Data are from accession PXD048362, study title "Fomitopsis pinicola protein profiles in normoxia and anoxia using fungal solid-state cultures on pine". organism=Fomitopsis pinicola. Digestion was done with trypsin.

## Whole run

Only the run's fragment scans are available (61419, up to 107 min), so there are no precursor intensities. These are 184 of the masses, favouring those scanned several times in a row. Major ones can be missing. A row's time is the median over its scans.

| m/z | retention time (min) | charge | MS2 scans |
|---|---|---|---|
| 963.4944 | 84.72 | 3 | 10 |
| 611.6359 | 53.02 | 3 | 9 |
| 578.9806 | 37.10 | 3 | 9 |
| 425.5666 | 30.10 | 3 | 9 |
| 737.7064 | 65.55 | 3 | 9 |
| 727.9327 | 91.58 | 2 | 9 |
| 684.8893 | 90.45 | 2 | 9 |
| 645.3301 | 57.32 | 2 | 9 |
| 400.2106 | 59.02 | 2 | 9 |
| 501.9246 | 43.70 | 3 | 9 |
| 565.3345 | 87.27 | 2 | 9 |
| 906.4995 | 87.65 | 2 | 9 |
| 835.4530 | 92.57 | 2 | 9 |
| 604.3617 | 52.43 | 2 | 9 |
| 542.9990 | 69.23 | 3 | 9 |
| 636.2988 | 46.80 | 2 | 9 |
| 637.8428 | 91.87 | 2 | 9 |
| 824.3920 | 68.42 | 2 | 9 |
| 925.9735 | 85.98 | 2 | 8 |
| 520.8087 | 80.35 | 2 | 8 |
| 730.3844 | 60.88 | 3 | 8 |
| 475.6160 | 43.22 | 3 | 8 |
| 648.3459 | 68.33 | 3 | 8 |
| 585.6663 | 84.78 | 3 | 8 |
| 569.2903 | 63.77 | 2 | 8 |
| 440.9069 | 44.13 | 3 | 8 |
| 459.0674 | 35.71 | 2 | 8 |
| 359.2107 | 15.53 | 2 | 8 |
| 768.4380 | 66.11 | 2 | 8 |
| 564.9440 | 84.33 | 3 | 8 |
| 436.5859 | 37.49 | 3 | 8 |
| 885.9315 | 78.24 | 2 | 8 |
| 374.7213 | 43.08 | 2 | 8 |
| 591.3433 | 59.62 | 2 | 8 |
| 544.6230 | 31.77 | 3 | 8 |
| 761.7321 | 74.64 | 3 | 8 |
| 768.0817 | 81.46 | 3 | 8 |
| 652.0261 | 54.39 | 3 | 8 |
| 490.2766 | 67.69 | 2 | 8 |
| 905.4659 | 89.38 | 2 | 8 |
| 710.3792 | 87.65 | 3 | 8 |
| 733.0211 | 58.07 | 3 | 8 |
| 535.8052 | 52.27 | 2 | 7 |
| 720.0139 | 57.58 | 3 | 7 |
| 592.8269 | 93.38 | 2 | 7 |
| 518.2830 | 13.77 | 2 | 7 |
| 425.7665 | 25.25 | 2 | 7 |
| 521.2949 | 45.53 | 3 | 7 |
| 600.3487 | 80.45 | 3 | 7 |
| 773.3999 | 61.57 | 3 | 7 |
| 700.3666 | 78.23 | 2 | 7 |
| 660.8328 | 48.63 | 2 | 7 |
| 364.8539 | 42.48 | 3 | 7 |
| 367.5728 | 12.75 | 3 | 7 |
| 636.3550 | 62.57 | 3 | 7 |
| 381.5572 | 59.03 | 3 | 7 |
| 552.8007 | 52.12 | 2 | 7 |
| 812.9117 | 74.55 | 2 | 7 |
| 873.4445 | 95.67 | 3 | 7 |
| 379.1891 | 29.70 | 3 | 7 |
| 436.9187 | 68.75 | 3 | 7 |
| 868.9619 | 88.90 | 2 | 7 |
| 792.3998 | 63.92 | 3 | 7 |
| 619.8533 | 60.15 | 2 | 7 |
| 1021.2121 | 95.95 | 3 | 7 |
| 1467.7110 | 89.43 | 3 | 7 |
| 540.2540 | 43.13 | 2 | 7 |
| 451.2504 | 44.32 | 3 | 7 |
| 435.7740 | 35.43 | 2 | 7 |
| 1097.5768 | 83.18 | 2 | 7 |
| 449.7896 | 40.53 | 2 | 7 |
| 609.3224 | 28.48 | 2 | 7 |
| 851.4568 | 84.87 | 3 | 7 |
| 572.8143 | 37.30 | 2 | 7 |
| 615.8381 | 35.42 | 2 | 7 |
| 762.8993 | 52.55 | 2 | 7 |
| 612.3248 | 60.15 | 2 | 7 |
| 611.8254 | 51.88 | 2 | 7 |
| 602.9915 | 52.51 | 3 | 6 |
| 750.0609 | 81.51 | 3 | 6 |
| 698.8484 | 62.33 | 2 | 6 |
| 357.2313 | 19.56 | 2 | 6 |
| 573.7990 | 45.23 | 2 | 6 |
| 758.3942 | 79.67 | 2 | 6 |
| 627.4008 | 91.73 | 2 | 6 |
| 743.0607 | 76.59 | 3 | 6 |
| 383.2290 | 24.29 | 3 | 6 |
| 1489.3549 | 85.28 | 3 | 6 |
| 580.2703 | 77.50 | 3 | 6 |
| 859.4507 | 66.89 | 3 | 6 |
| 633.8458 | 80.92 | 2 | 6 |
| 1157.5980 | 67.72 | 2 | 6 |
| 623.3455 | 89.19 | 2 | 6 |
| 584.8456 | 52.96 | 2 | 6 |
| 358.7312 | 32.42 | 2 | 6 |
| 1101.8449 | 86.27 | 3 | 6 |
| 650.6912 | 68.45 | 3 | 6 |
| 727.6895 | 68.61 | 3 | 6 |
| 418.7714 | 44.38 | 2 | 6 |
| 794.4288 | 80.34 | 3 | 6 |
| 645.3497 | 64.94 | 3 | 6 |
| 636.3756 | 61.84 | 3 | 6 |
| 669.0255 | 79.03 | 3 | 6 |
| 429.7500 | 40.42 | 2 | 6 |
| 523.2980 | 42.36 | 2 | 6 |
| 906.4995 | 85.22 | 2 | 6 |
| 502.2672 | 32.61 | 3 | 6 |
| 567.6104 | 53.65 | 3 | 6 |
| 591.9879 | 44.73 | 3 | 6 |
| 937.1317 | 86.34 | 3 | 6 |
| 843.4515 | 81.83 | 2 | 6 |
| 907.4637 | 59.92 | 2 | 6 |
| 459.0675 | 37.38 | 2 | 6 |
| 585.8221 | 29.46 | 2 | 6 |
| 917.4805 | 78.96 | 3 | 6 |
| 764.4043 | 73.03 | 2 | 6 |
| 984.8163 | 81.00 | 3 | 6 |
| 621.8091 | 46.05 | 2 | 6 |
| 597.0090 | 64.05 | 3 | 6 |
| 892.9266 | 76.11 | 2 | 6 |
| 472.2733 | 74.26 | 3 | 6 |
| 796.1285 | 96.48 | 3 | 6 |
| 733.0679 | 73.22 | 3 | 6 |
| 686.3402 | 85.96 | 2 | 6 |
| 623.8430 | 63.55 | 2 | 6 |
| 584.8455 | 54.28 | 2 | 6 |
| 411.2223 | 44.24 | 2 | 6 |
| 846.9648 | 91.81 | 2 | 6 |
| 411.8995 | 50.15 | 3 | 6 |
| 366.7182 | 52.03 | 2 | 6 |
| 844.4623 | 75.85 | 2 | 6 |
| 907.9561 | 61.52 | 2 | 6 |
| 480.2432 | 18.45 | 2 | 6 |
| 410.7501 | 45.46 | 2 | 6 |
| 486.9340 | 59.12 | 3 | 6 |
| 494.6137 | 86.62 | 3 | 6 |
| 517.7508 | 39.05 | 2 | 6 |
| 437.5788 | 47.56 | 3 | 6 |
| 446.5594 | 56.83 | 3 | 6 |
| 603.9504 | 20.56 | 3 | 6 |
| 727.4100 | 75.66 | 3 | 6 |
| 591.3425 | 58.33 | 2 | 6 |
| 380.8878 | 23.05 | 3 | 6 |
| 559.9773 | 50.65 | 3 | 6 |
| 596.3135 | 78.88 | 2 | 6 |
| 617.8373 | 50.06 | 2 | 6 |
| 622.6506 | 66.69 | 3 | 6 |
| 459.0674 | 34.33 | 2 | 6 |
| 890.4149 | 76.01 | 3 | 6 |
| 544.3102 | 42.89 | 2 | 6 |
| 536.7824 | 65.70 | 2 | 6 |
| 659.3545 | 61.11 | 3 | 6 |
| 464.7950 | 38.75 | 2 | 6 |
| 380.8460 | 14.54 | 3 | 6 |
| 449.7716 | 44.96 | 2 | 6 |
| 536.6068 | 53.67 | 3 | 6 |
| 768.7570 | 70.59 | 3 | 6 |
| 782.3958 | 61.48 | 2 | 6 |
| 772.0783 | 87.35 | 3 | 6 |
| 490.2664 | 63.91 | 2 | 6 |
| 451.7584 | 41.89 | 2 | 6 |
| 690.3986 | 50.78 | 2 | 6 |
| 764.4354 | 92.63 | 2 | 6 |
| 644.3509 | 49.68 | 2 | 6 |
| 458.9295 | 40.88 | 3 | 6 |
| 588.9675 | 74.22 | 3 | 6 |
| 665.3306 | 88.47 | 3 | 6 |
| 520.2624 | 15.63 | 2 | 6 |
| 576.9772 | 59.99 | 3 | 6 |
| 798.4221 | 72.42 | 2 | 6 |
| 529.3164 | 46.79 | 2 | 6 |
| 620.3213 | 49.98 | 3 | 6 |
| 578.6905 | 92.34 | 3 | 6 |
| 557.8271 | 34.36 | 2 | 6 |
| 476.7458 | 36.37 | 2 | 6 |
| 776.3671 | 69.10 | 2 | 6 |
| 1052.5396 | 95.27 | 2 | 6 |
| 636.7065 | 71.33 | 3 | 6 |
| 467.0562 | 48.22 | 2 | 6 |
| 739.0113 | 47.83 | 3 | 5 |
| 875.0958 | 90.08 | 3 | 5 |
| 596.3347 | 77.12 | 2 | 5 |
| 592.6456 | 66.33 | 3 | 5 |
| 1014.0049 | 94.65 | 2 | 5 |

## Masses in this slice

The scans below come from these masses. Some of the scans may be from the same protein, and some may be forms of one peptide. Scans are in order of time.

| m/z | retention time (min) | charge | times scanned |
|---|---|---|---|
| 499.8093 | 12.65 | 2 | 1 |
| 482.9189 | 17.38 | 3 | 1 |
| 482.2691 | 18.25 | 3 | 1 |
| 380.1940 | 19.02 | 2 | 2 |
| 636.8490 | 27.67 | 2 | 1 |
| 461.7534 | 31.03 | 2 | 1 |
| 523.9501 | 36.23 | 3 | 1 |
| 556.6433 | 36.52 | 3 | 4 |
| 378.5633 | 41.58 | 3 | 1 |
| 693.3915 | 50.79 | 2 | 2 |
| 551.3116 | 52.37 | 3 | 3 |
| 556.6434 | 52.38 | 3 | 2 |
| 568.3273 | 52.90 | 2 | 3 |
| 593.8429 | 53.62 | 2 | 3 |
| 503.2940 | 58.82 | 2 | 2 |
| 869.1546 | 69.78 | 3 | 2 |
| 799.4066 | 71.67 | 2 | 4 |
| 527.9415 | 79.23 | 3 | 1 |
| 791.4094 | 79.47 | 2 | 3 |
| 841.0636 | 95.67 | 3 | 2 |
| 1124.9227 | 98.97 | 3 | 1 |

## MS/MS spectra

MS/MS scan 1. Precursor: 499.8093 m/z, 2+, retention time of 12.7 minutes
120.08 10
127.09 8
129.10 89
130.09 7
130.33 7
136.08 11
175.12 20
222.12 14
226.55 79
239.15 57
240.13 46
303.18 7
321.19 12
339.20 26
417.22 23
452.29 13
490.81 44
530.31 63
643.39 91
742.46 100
Ion assignments:
y1 +R 175.12
y2 +Q 303.18
y3 +N 417.22
y4 +L 530.31
y5 +I 643.39
y6 +V 742.46
b2-H2O 239.15
b2-NH3 240.13
b3-NH3 339.20
b4-NH3 452.29
parent-H2O++ 490.81
ID: QKVILNQR
Probability: 0.99

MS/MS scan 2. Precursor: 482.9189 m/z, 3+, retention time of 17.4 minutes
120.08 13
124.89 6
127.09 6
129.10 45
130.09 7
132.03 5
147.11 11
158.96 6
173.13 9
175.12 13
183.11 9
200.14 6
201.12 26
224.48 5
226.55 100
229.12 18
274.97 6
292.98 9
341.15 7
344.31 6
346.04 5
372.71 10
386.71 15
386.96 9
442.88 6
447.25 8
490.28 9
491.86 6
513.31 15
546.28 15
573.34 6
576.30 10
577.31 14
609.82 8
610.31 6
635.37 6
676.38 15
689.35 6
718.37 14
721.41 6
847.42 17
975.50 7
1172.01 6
Ion assignments:
y1 +K 147.11
y5 447.25
y6 +E 576.30
y8 +AA 718.37
y9 +E 847.42
y10 +K 975.50
y13++ +ATA 609.82
b2 +LD 229.12
y1-H2O 129.10
y1-NH3 130.09
y2-H2O 200.14
a2 201.12
ID: LDATAKEAAEGATAK
Probability: 0.99

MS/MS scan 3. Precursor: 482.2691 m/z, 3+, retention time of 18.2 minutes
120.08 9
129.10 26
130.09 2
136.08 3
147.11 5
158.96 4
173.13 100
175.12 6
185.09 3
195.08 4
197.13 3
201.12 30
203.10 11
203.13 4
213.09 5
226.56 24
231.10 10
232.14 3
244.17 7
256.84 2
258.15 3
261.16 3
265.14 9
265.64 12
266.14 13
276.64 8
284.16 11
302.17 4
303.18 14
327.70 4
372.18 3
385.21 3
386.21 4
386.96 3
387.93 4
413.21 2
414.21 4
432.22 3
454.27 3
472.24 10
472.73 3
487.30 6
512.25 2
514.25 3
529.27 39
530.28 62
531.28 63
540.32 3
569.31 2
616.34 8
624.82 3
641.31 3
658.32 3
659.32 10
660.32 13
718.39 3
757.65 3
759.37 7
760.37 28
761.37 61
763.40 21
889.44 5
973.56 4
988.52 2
Ion assignments:
y1 +K 147.11
y2 +P 244.17
y4 +SR 487.30
y5 +E 616.34
y6 +F 763.40
y8 +PL 973.56
b4 472.24
b5 +P 569.31
y1-H2O 129.10
y1-NH3 130.09
b2-NH3 213.09
b5-NH3++ 276.64
immonium F 120.08
ID: TQKNPLFESRPK
Probability: 0.90

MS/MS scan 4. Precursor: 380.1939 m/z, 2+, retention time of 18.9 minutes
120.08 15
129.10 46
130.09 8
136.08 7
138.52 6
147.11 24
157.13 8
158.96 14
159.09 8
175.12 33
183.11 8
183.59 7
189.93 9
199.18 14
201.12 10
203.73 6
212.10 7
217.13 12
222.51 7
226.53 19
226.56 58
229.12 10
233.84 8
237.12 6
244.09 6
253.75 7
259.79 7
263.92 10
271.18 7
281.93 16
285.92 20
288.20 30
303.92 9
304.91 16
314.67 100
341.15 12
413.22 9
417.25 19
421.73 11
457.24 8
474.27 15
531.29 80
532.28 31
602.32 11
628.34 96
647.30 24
Ion assignments:
y1 +R 175.12
y2 +I 288.20
y3 +E 417.25
y4 +G 474.27
y5 +G 531.29
y6 +P 628.34
y6++ 314.67
y4-NH3 457.24
PGG internal 212.10
GGE internal 244.09
PGGE internal 341.15
ID: MPGGEIR
Probability: 0.98

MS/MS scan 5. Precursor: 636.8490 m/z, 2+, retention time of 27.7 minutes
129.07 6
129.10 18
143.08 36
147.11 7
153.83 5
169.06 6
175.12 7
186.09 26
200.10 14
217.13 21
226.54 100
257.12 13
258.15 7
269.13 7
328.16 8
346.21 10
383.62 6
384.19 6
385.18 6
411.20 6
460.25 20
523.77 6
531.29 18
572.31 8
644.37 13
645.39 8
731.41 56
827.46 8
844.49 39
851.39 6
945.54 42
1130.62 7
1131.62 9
Ion assignments:
y1 +K 147.11
y3 +AQ 346.21
y4 +N 460.25
y5 +A 531.29
y6 +L 644.37
y7 +S 731.41
y8 +L 844.49
y9 +T 945.54
y11 +GQ 1130.62
b2 +AA 143.08
b3 +G 200.10
b4 +Q 328.16
y1-H2O 129.10
y2-NH3 258.15
y8-NH3 827.46
b5-H2O 411.20
AG internal 129.07
GQ internal 186.09
AGQ internal 257.12
y11 iso1 1131.62
ID: AAGQTLSLANAQK
Probability: 0.99

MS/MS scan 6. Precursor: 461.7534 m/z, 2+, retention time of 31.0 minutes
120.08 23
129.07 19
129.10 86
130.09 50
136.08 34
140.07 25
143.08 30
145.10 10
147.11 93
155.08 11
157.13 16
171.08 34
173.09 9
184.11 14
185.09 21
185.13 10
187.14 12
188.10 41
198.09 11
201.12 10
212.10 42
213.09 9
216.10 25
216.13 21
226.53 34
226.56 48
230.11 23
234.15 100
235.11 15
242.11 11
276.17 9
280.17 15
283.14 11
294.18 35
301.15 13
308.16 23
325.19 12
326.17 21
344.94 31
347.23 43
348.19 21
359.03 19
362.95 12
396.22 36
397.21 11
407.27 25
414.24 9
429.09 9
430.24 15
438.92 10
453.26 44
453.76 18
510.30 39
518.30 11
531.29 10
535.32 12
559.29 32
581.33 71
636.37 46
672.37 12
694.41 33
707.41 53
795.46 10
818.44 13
Ion assignments:
y1 +K 147.11
y2 +F 294.18
y3 +L 407.27
y4 +Q 535.32
y5 +T 636.37
y6 +A 707.41
b2 +NT 216.10
y1-H2O 129.10
y1-NH3 130.09
y2-H2O 276.17
y4-NH3 518.30
y7-NH3++ 396.22
b2-H2O 198.09
a2 188.10
ATQ-H2O internal 283.14
ATQ internal 301.15
ATQL internal 414.24
immonium F 120.08
ID: NTATQLFK
Probability: 0.99

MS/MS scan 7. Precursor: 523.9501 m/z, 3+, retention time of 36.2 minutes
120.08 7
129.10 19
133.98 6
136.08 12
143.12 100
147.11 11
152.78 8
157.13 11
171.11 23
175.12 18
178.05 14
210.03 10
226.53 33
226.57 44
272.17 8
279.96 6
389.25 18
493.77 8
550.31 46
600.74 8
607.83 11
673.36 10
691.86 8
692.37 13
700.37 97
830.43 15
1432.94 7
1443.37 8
Ion assignments:
y1 +R 175.12
y3 +LT 389.25
y7 830.43
y8++ +R 493.77
y9++ +I 550.31
y10++ +D 607.83
y12++ +GQ 700.37
b2 +GI 171.11
y12-NH3++ 691.86
a2 143.12
ID: GIGQDIRPQTDLTR
Probability: 0.99

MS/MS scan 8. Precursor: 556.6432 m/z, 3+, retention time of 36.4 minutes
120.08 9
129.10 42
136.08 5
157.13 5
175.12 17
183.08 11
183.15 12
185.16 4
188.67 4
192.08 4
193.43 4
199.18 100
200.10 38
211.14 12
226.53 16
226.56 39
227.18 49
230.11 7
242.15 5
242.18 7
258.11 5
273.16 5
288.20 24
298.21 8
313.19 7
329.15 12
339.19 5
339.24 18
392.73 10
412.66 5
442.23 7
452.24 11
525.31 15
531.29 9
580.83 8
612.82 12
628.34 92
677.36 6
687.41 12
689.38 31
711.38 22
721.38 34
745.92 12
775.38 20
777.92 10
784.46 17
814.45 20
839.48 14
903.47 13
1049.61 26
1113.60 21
Compared with scan 4, the neutral mass is about 908.53 Da heavier. The peaks in common include that scan's y1, y2 and y6.
Ion assignments:
y1 +R 175.12
y2 +I 288.20
y6 628.34
y7 +M[Oxidation] 775.38
y8 +K 903.47
y8++ 452.24
y13++ 721.38
y14++ +L 777.92
b2 +LL 227.18
b3 +A 298.21
y7-CH4SO 711.38
y8-CH4SO 839.48
y10-CH4SO 1049.61
y11-H2O++ 612.82
y13-CH4SO++ 689.38
y14-CH4SO++ 745.92
a2 199.18
PI-CO internal 183.15
AQ internal 200.10
PI internal 211.14
QE-CO internal 230.11
IK internal 242.18
QE internal 258.11
LAQ internal 313.19
AQE internal 329.15
PIK internal 339.24
LAQE internal 442.23
ID: LLAQEPIKM[Oxidation]PGGEIR
Probability: 0.99

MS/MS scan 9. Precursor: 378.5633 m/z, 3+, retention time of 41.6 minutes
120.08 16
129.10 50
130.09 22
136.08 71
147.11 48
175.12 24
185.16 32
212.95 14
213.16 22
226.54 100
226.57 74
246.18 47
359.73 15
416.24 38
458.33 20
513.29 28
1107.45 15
Ion assignments:
y1 +K 147.11
y2 +V 246.18
y4 +VI 458.33
y6++ +PY 359.73
b4 416.24
b5 +P 513.29
y1-H2O 129.10
y1-NH3 130.09
VI-CO internal 185.16
VI internal 213.16
immonium Y 136.08
ID: KMGVPYVIVK
Probability: 0.99

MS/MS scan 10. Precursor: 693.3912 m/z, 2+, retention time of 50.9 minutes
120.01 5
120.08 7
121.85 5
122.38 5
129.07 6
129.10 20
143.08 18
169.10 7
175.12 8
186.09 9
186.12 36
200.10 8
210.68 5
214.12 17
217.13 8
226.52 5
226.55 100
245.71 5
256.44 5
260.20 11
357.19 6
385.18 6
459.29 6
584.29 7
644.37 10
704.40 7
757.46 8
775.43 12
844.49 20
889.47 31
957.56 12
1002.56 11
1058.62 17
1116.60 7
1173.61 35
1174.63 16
Relative to scan 5, this peptide measures about 113.08 Da heavier. The peaks in common include that scan's b2 and b3. Shifted by that mass: that scan's y1 to 260.20 (y2 here), y3 to 459.29 (y4 here), y5 to 644.37 (y6 here), y6 to 757.46 (y7 here), y7 to 844.49 (y8 here).
Ion assignments:
y2 +KL 260.20
y4 +AQ 459.29
y6 +AN 644.37
y7 +L 757.46
y8 +S 844.49
y9 +L 957.56
y10 +T 1058.62
b2 +AA 143.08
b3 +G 200.10
ID: AAGQTLSLANAQKL
Probability: 0.99
Another precursor seems to contribute: NVGNINAETVLSR (2+, m/z 693.87): y1 175.12, b2 214.12, b4 385.18, y7 775.43, y8 889.47, y9 1002.56, y10 1116.60

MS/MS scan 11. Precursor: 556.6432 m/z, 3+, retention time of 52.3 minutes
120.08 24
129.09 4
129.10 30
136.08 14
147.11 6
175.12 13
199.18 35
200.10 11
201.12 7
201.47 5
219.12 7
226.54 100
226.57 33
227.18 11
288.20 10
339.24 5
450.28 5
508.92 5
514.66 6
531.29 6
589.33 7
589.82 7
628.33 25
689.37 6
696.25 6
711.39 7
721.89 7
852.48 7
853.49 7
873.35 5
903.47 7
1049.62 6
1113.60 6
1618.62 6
Same precursor as scan 8, but 16 min later. Recurring here: scan 8's b2, y1, y2, y6 and y8.
Ion assignments:
y1 +R 175.12
y2 +I 288.20
y5 +GGE 531.29
y6 +P 628.33
y8 +KM[Oxidation] 903.47
y10 +PI 1113.60
b2 +LL 227.18
b11-NH3++ 589.33
a2 199.18
ID: LLAQEPIKM[Oxidation]PGGEIR
Probability: 0.99

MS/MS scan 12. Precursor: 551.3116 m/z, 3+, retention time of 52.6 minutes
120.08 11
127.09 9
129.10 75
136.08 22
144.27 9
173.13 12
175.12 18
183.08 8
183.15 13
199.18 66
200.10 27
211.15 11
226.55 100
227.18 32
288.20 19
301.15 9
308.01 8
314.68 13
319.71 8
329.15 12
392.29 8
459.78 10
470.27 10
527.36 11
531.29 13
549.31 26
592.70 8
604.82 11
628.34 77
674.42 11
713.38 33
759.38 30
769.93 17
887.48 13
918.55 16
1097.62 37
Against scan 8, the neutral mass is about 15.99 Da lighter. Shared peaks include scan 8's b2, y1, y2 and y6. Moved by the same mass, divided by the ion's charge: that scan's y7 to 759.38, y8 to 887.48, y13++ to 713.38, y14++ to 769.93.
Ion assignments:
y1 +R 175.12
y2 +I 288.20
y5 +GGE 531.29
y6 +P 628.34
y6++ 314.68
y7 +M 759.38
y8 +K 887.48
y10 +PI 1097.62
y10++ 549.31
y13++ +AQE 713.38
y14++ +L 769.93
b2 +LL 227.18
y11-H2O++ 604.82
a2 199.18
PI-CO internal 183.15
AQ internal 200.10
PI internal 211.15
AQE internal 329.15
ID: LLAQEPIKMPGGEIR
Probability: 0.99

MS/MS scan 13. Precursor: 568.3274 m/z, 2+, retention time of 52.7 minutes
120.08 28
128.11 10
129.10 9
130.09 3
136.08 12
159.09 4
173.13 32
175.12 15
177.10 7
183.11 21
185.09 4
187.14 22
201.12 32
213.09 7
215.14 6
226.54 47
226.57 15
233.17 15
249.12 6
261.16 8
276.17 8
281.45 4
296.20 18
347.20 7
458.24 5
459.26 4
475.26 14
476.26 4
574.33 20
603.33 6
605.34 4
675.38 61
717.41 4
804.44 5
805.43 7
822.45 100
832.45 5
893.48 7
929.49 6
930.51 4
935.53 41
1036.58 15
Ion assignments:
y1 +R 175.12
y2 +T 276.17
y3 +A 347.20
y4 +Q 475.26
y5 +V 574.33
y6 +T 675.38
y7 +F 822.45
y8 +I 935.53
y9 +T 1036.58
b2 +VT 201.12
y4-NH3 458.24
y7-H2O 804.44
y8-H2O++ 459.26
b2-H2O 183.11
b3-H2O 296.20
a2 173.13
TI-CO internal 187.14
TI internal 215.14
IF-CO internal 233.17
FT internal 249.12
IF internal 261.16
immonium F 120.08
ID: VTIFTVQATR
Probability: 0.99

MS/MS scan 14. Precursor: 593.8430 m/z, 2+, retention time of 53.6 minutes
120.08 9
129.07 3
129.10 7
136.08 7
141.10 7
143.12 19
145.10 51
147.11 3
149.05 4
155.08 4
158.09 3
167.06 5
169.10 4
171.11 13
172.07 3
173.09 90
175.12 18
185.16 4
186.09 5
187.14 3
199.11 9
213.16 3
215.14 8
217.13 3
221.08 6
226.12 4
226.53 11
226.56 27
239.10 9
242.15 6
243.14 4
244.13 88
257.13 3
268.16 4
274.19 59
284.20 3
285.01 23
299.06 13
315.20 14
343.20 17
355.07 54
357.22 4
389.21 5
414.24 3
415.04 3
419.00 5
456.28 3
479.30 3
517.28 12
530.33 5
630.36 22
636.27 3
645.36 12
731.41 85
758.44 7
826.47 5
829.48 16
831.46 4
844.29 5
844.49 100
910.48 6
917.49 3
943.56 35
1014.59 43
Ion assignments:
y1 +R 175.12
y2 +V 274.19
y3 +D 389.21
y4 +Q 517.28
y5 +L 630.36
y6 +T 731.41
y7 +L 844.49
y8 +V 943.56
y9 +A 1014.59
b2 +TA 173.09
b3 +A 244.13
b4 +V 343.20
b5 +L 456.28
y1-NH3 158.09
y7-H2O 826.47
b2-H2O 155.08
b3-H2O 226.12
a2 145.10
a4 315.20
AV-CO internal 143.12
AV internal 171.11
VL-CO internal 185.16
LT-CO internal 187.14
VL internal 213.16
LT internal 215.14
LQ internal 242.15
AVL internal 284.20
ID: TAAVLTLQDVR
Probability: 0.99

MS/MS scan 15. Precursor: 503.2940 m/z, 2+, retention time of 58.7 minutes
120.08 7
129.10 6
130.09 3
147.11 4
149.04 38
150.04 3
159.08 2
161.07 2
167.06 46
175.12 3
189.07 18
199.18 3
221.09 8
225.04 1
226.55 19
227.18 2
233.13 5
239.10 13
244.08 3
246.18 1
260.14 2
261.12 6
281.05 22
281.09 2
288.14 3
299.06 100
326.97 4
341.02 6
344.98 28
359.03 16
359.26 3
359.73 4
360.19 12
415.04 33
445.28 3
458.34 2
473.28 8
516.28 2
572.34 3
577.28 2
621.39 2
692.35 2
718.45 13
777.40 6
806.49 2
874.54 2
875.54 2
Relative to scan 9, this peptide measures about 128.09 Da lighter. Shared peaks include scan 9's y1, y2, y4 and y6++. Moved by the same mass: that scan's b4 to 288.14 (b3 here).
Ion assignments:
y1 +K 147.11
y2 +V 246.18
y3 +I 359.26
y4 +V 458.34
y5 +Y 621.39
y6 +P 718.45
y6++ 359.73
y8 +GV 874.54
b2 +MG 189.07
b3 +V 288.14
y1-H2O 129.10
y1-NH3 130.09
a2 161.07
a3 260.14
y8 iso1 875.54
ID: MGVPYVIVK
Probability: 0.90

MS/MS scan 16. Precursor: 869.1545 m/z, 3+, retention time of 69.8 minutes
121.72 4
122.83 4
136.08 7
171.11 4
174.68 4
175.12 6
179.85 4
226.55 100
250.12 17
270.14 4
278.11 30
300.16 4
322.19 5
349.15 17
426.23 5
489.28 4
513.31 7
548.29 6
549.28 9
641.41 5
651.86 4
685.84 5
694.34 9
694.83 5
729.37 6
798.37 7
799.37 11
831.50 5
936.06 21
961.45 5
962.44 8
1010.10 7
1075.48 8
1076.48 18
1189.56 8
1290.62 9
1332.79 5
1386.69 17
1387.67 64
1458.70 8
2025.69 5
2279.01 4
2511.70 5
Ion assignments:
y1 +R 175.12
y5 513.31
y6 +K 641.41
y13 1332.79
y18++ 936.06
b3 +IAD 300.16
ID: IADSSNFPITNISAAHVIIKPGALR
Probability: 0.90

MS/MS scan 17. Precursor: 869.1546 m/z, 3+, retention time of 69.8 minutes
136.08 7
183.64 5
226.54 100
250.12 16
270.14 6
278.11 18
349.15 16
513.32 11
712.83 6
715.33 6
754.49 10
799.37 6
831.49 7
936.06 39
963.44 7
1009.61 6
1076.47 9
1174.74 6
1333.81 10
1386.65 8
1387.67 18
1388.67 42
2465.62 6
Ion assignments:
y5 513.32
y7 +IK 754.49
y11 1174.74
y18++ 936.06
y19++ +F 1009.61
ID: IADSSNFPITNISAAHVIIKPGALR
Probability: 0.60

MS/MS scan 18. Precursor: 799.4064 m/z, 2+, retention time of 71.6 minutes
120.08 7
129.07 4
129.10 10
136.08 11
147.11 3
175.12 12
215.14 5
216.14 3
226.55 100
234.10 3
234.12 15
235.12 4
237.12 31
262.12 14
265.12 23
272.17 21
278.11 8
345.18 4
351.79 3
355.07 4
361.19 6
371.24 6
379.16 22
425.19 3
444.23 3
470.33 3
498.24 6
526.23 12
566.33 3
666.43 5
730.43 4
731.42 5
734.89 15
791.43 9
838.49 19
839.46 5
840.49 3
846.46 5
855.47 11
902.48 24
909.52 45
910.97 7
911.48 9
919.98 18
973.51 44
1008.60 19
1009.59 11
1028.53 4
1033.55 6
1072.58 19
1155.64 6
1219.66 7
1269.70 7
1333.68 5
Ion assignments:
y1 +R 175.12
y2 +P 272.17
y3 +V 371.24
y6 +VM[Oxidation]I 730.43
y8 +GD 902.48
y9 +A 973.51
y10 +V 1072.58
y11 +F 1219.66
y12 +N 1333.68
b2 +TY 265.12
b3 +N 379.16
b4 +F 526.23
y6-CH4SO 666.43
y9-CH4SO 909.52
y11-CH4SO 1155.64
y12-CH4SO 1269.70
a2 237.12
a4 498.24
immonium F 120.08
immonium Y 136.08
ID: TYNFVAGDVM[Oxidation]IVPR
Probability: 0.99

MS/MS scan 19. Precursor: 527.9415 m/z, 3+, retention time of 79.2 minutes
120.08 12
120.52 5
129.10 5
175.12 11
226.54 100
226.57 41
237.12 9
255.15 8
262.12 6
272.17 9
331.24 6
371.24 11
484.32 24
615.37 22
Relative to scan 18, this peptide measures about 16.00 Da lighter. The peaks in common include scan 18's y1, y2 and y3.
Ion assignments:
y1 +R 175.12
y2 +P 272.17
y3 +V 371.24
y4 +I 484.32
y5 +M 615.37
y2-NH3 255.15
a2 237.12
immonium F 120.08
ID: TYNFVAGDVMIVPR
Probability: 0.90

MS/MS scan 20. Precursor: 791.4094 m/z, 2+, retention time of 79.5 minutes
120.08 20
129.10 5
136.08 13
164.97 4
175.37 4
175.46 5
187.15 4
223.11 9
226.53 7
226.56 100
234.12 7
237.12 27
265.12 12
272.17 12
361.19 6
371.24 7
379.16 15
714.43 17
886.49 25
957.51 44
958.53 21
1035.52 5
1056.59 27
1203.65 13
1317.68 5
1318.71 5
Against scan 18, the neutral mass is about 15.99 Da lighter. Recurring here: scan 18's b2, b3, y2 and y3. Moved by the same mass: that scan's y6 to 714.43, y8 to 886.49, y9 to 957.51, y10 to 1056.59, y11 to 1203.65.
Ion assignments:
y2 +PR 272.17
y3 +V 371.24
y6 +VMI 714.43
y8 +GD 886.49
y9 +A 957.51
y10 +V 1056.59
y11 +F 1203.65
y12 +N 1317.68
b2 +TY 265.12
b3 +N 379.16
a2 237.12
NFV internal 361.19
immonium F 120.08
immonium Y 136.08
ID: TYNFVAGDVMIVPR
Probability: 0.99

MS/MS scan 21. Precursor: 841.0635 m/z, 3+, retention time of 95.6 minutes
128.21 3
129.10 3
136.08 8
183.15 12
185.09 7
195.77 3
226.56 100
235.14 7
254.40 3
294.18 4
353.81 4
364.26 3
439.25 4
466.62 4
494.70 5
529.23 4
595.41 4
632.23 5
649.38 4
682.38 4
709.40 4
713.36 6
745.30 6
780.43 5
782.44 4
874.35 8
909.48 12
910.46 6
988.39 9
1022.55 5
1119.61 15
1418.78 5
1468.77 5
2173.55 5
Ion assignments:
y2 +FK 294.18
y5 +LEI 649.38
y6 +M 780.43
y7 +E 909.48
y8 +I 1022.55
y9 +P 1119.61
b5 632.23
b6 +I 745.30
b7 +E 874.35
b8 +N 988.39
b8++ 494.70
y1-H2O 129.10
PIEMLE internal 713.36
immonium Y 136.08
ID: NC[Carbamidomethyl]GHYIENIGDEPIEMLEIFK
Probability: 0.99

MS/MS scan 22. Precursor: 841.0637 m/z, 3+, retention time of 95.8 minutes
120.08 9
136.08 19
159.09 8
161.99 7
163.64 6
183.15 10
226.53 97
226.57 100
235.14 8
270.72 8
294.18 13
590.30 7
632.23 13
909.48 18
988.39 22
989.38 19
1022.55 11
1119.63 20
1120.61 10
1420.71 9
Same precursor as scan 21 and at about the same time. Recurring here: that scan's b5, b8, y2 and y7.
Ion assignments:
y2 +FK 294.18
y7 909.48
y12 1420.71
b5 632.23
b8 +IEN 988.39
immonium F 120.08
immonium Y 136.08
ID: NC[Carbamidomethyl]GHYIENIGDEPIEMLEIFK
Probability: 0.90

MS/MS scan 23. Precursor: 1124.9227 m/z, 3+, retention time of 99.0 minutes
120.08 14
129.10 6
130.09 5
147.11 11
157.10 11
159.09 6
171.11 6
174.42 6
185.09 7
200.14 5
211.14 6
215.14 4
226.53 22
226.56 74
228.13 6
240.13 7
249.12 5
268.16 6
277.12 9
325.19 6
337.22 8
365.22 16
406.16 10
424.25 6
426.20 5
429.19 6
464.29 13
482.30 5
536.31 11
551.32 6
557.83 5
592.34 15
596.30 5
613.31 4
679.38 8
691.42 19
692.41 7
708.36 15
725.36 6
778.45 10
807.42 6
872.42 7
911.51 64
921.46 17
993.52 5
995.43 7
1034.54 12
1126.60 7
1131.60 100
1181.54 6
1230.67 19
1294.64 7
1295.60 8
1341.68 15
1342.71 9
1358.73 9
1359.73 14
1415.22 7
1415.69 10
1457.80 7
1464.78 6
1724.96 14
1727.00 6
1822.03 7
Ion assignments:
y1 +K 147.11
y4 +EFI 536.31
y6 +GD 708.36
y7 +V 807.42
y8 +N 921.46
y9 +L 1034.54
y10 +P 1131.60
y11 +V 1230.67
y12 +Q 1358.73
y13 +V 1457.80
y16 +PGL 1724.96
y17 +P 1822.03
y17++ 911.51
b2 +FE 277.12
b3 +E 406.16
b8 995.43
b9 +W 1181.54
y1-H2O 129.10
y1-NH3 130.09
y12-NH3 1341.68
a2 249.12
VG internal 157.10
AV internal 171.11
SP internal 185.09
LN-CO internal 200.14
PL internal 211.14
LN internal 228.13
PGL internal 268.16
QVP internal 325.19
PPGL internal 365.22
VQVP internal 424.25
NQW internal 429.19
PPGLV internal 464.29
PPGLVQ internal 592.34
PLNVGD internal 596.30
immonium F 120.08
immonium W 159.09
y12 iso1 1359.73
ID: FEEFSLNQWLAVSPPGLVQVPLNVGDEFIK
Probability: 0.99

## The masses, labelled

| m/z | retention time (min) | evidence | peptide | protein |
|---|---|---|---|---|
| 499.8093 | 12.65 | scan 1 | QKVILNQR | 60S ribosomal protein L8 (S8DYJ1) |
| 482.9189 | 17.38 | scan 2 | LDATAKEAAEGATAK | 60S ribosomal protein L8 (S8DYJ1) |
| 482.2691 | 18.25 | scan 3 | TQKNPLFESRPK | 60S ribosomal protein L8 (S8DYJ1) |
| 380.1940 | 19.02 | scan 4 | MPGGEIR | Bicupin oxalate decarboxylase/oxidase (S8DYG2) |
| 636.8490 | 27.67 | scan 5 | AAGQTLSLANAQK | 60S ribosomal protein L8 (S8DYJ1) |
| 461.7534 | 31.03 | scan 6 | NTATQLFK | 60S ribosomal protein L8 (S8DYJ1) |
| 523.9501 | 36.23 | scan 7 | GIGQDIRPQTDLTR | 60S ribosomal protein L8 (S8DYJ1) |
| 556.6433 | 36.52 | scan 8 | LLAQEPIKM[Oxidation]PGGEIR | Bicupin oxalate decarboxylase/oxidase (S8DYG2) |
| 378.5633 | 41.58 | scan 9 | KMGVPYVIVK | 60S ribosomal protein L8 (S8DYJ1) |
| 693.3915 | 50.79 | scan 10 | AAGQTLSLANAQKL | 60S ribosomal protein L8 (S8DYJ1) |
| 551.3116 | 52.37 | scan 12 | LLAQEPIKMPGGEIR | Bicupin oxalate decarboxylase/oxidase (S8DYG2) |
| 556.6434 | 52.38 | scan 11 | LLAQEPIKM[Oxidation]PGGEIR | Bicupin oxalate decarboxylase/oxidase (S8DYG2) |
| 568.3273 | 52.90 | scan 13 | VTIFTVQATR | Bicupin oxalate decarboxylase/oxidase (S8DYG2) |
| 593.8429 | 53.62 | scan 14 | TAAVLTLQDVR | 60S ribosomal protein L8 (S8DYJ1) |
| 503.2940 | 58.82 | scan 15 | MGVPYVIVK | 60S ribosomal protein L8 (S8DYJ1) |
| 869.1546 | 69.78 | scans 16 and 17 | IADSSNFPITNISAAHVIIKPGALR | Bicupin oxalate decarboxylase/oxidase (S8DYG2) |
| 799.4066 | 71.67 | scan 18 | TYNFVAGDVM[Oxidation]IVPR | Bicupin oxalate decarboxylase/oxidase (S8DYG2) |
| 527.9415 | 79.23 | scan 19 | TYNFVAGDVMIVPR | Bicupin oxalate decarboxylase/oxidase (S8DYG2) |
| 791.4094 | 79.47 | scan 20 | TYNFVAGDVMIVPR | Bicupin oxalate decarboxylase/oxidase (S8DYG2) |
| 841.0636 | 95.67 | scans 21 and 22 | NC[Carbamidomethyl]GHYIENIGDEPIEMLEIFK | Bicupin oxalate decarboxylase/oxidase (S8DYG2) |
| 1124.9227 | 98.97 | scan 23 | FEEFSLNQWLAVSPPGLVQVPLNVGDEFIK | Bicupin oxalate decarboxylase/oxidase (S8DYG2) |

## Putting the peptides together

- Scans 1, 2, 3, 5, 6, 7, 9, 10, 14 and 15: 10 peptides of 60S ribosomal protein L8 (FOMPIDRAFT_1127094, S8DYJ1, Fomitopsis schrenkii). These scans cover residues 60-71, 74-87, 100-107, 124-131, 148-162, 210-219, 232-242 and 290-303 of its 303 residues.
- Scans 4, 8, 11, 12, 13, 16, 18, 19, 20, 21, 22 and 23: 7 peptides of Bicupin oxalate decarboxylase/oxidase (FOMPIDRAFT_130834, S8DYG2, Fomitopsis schrenkii). These scans cover residues 224-263, 284-328 and 332-361 of its 373 residues. Scan 17 may belong here too.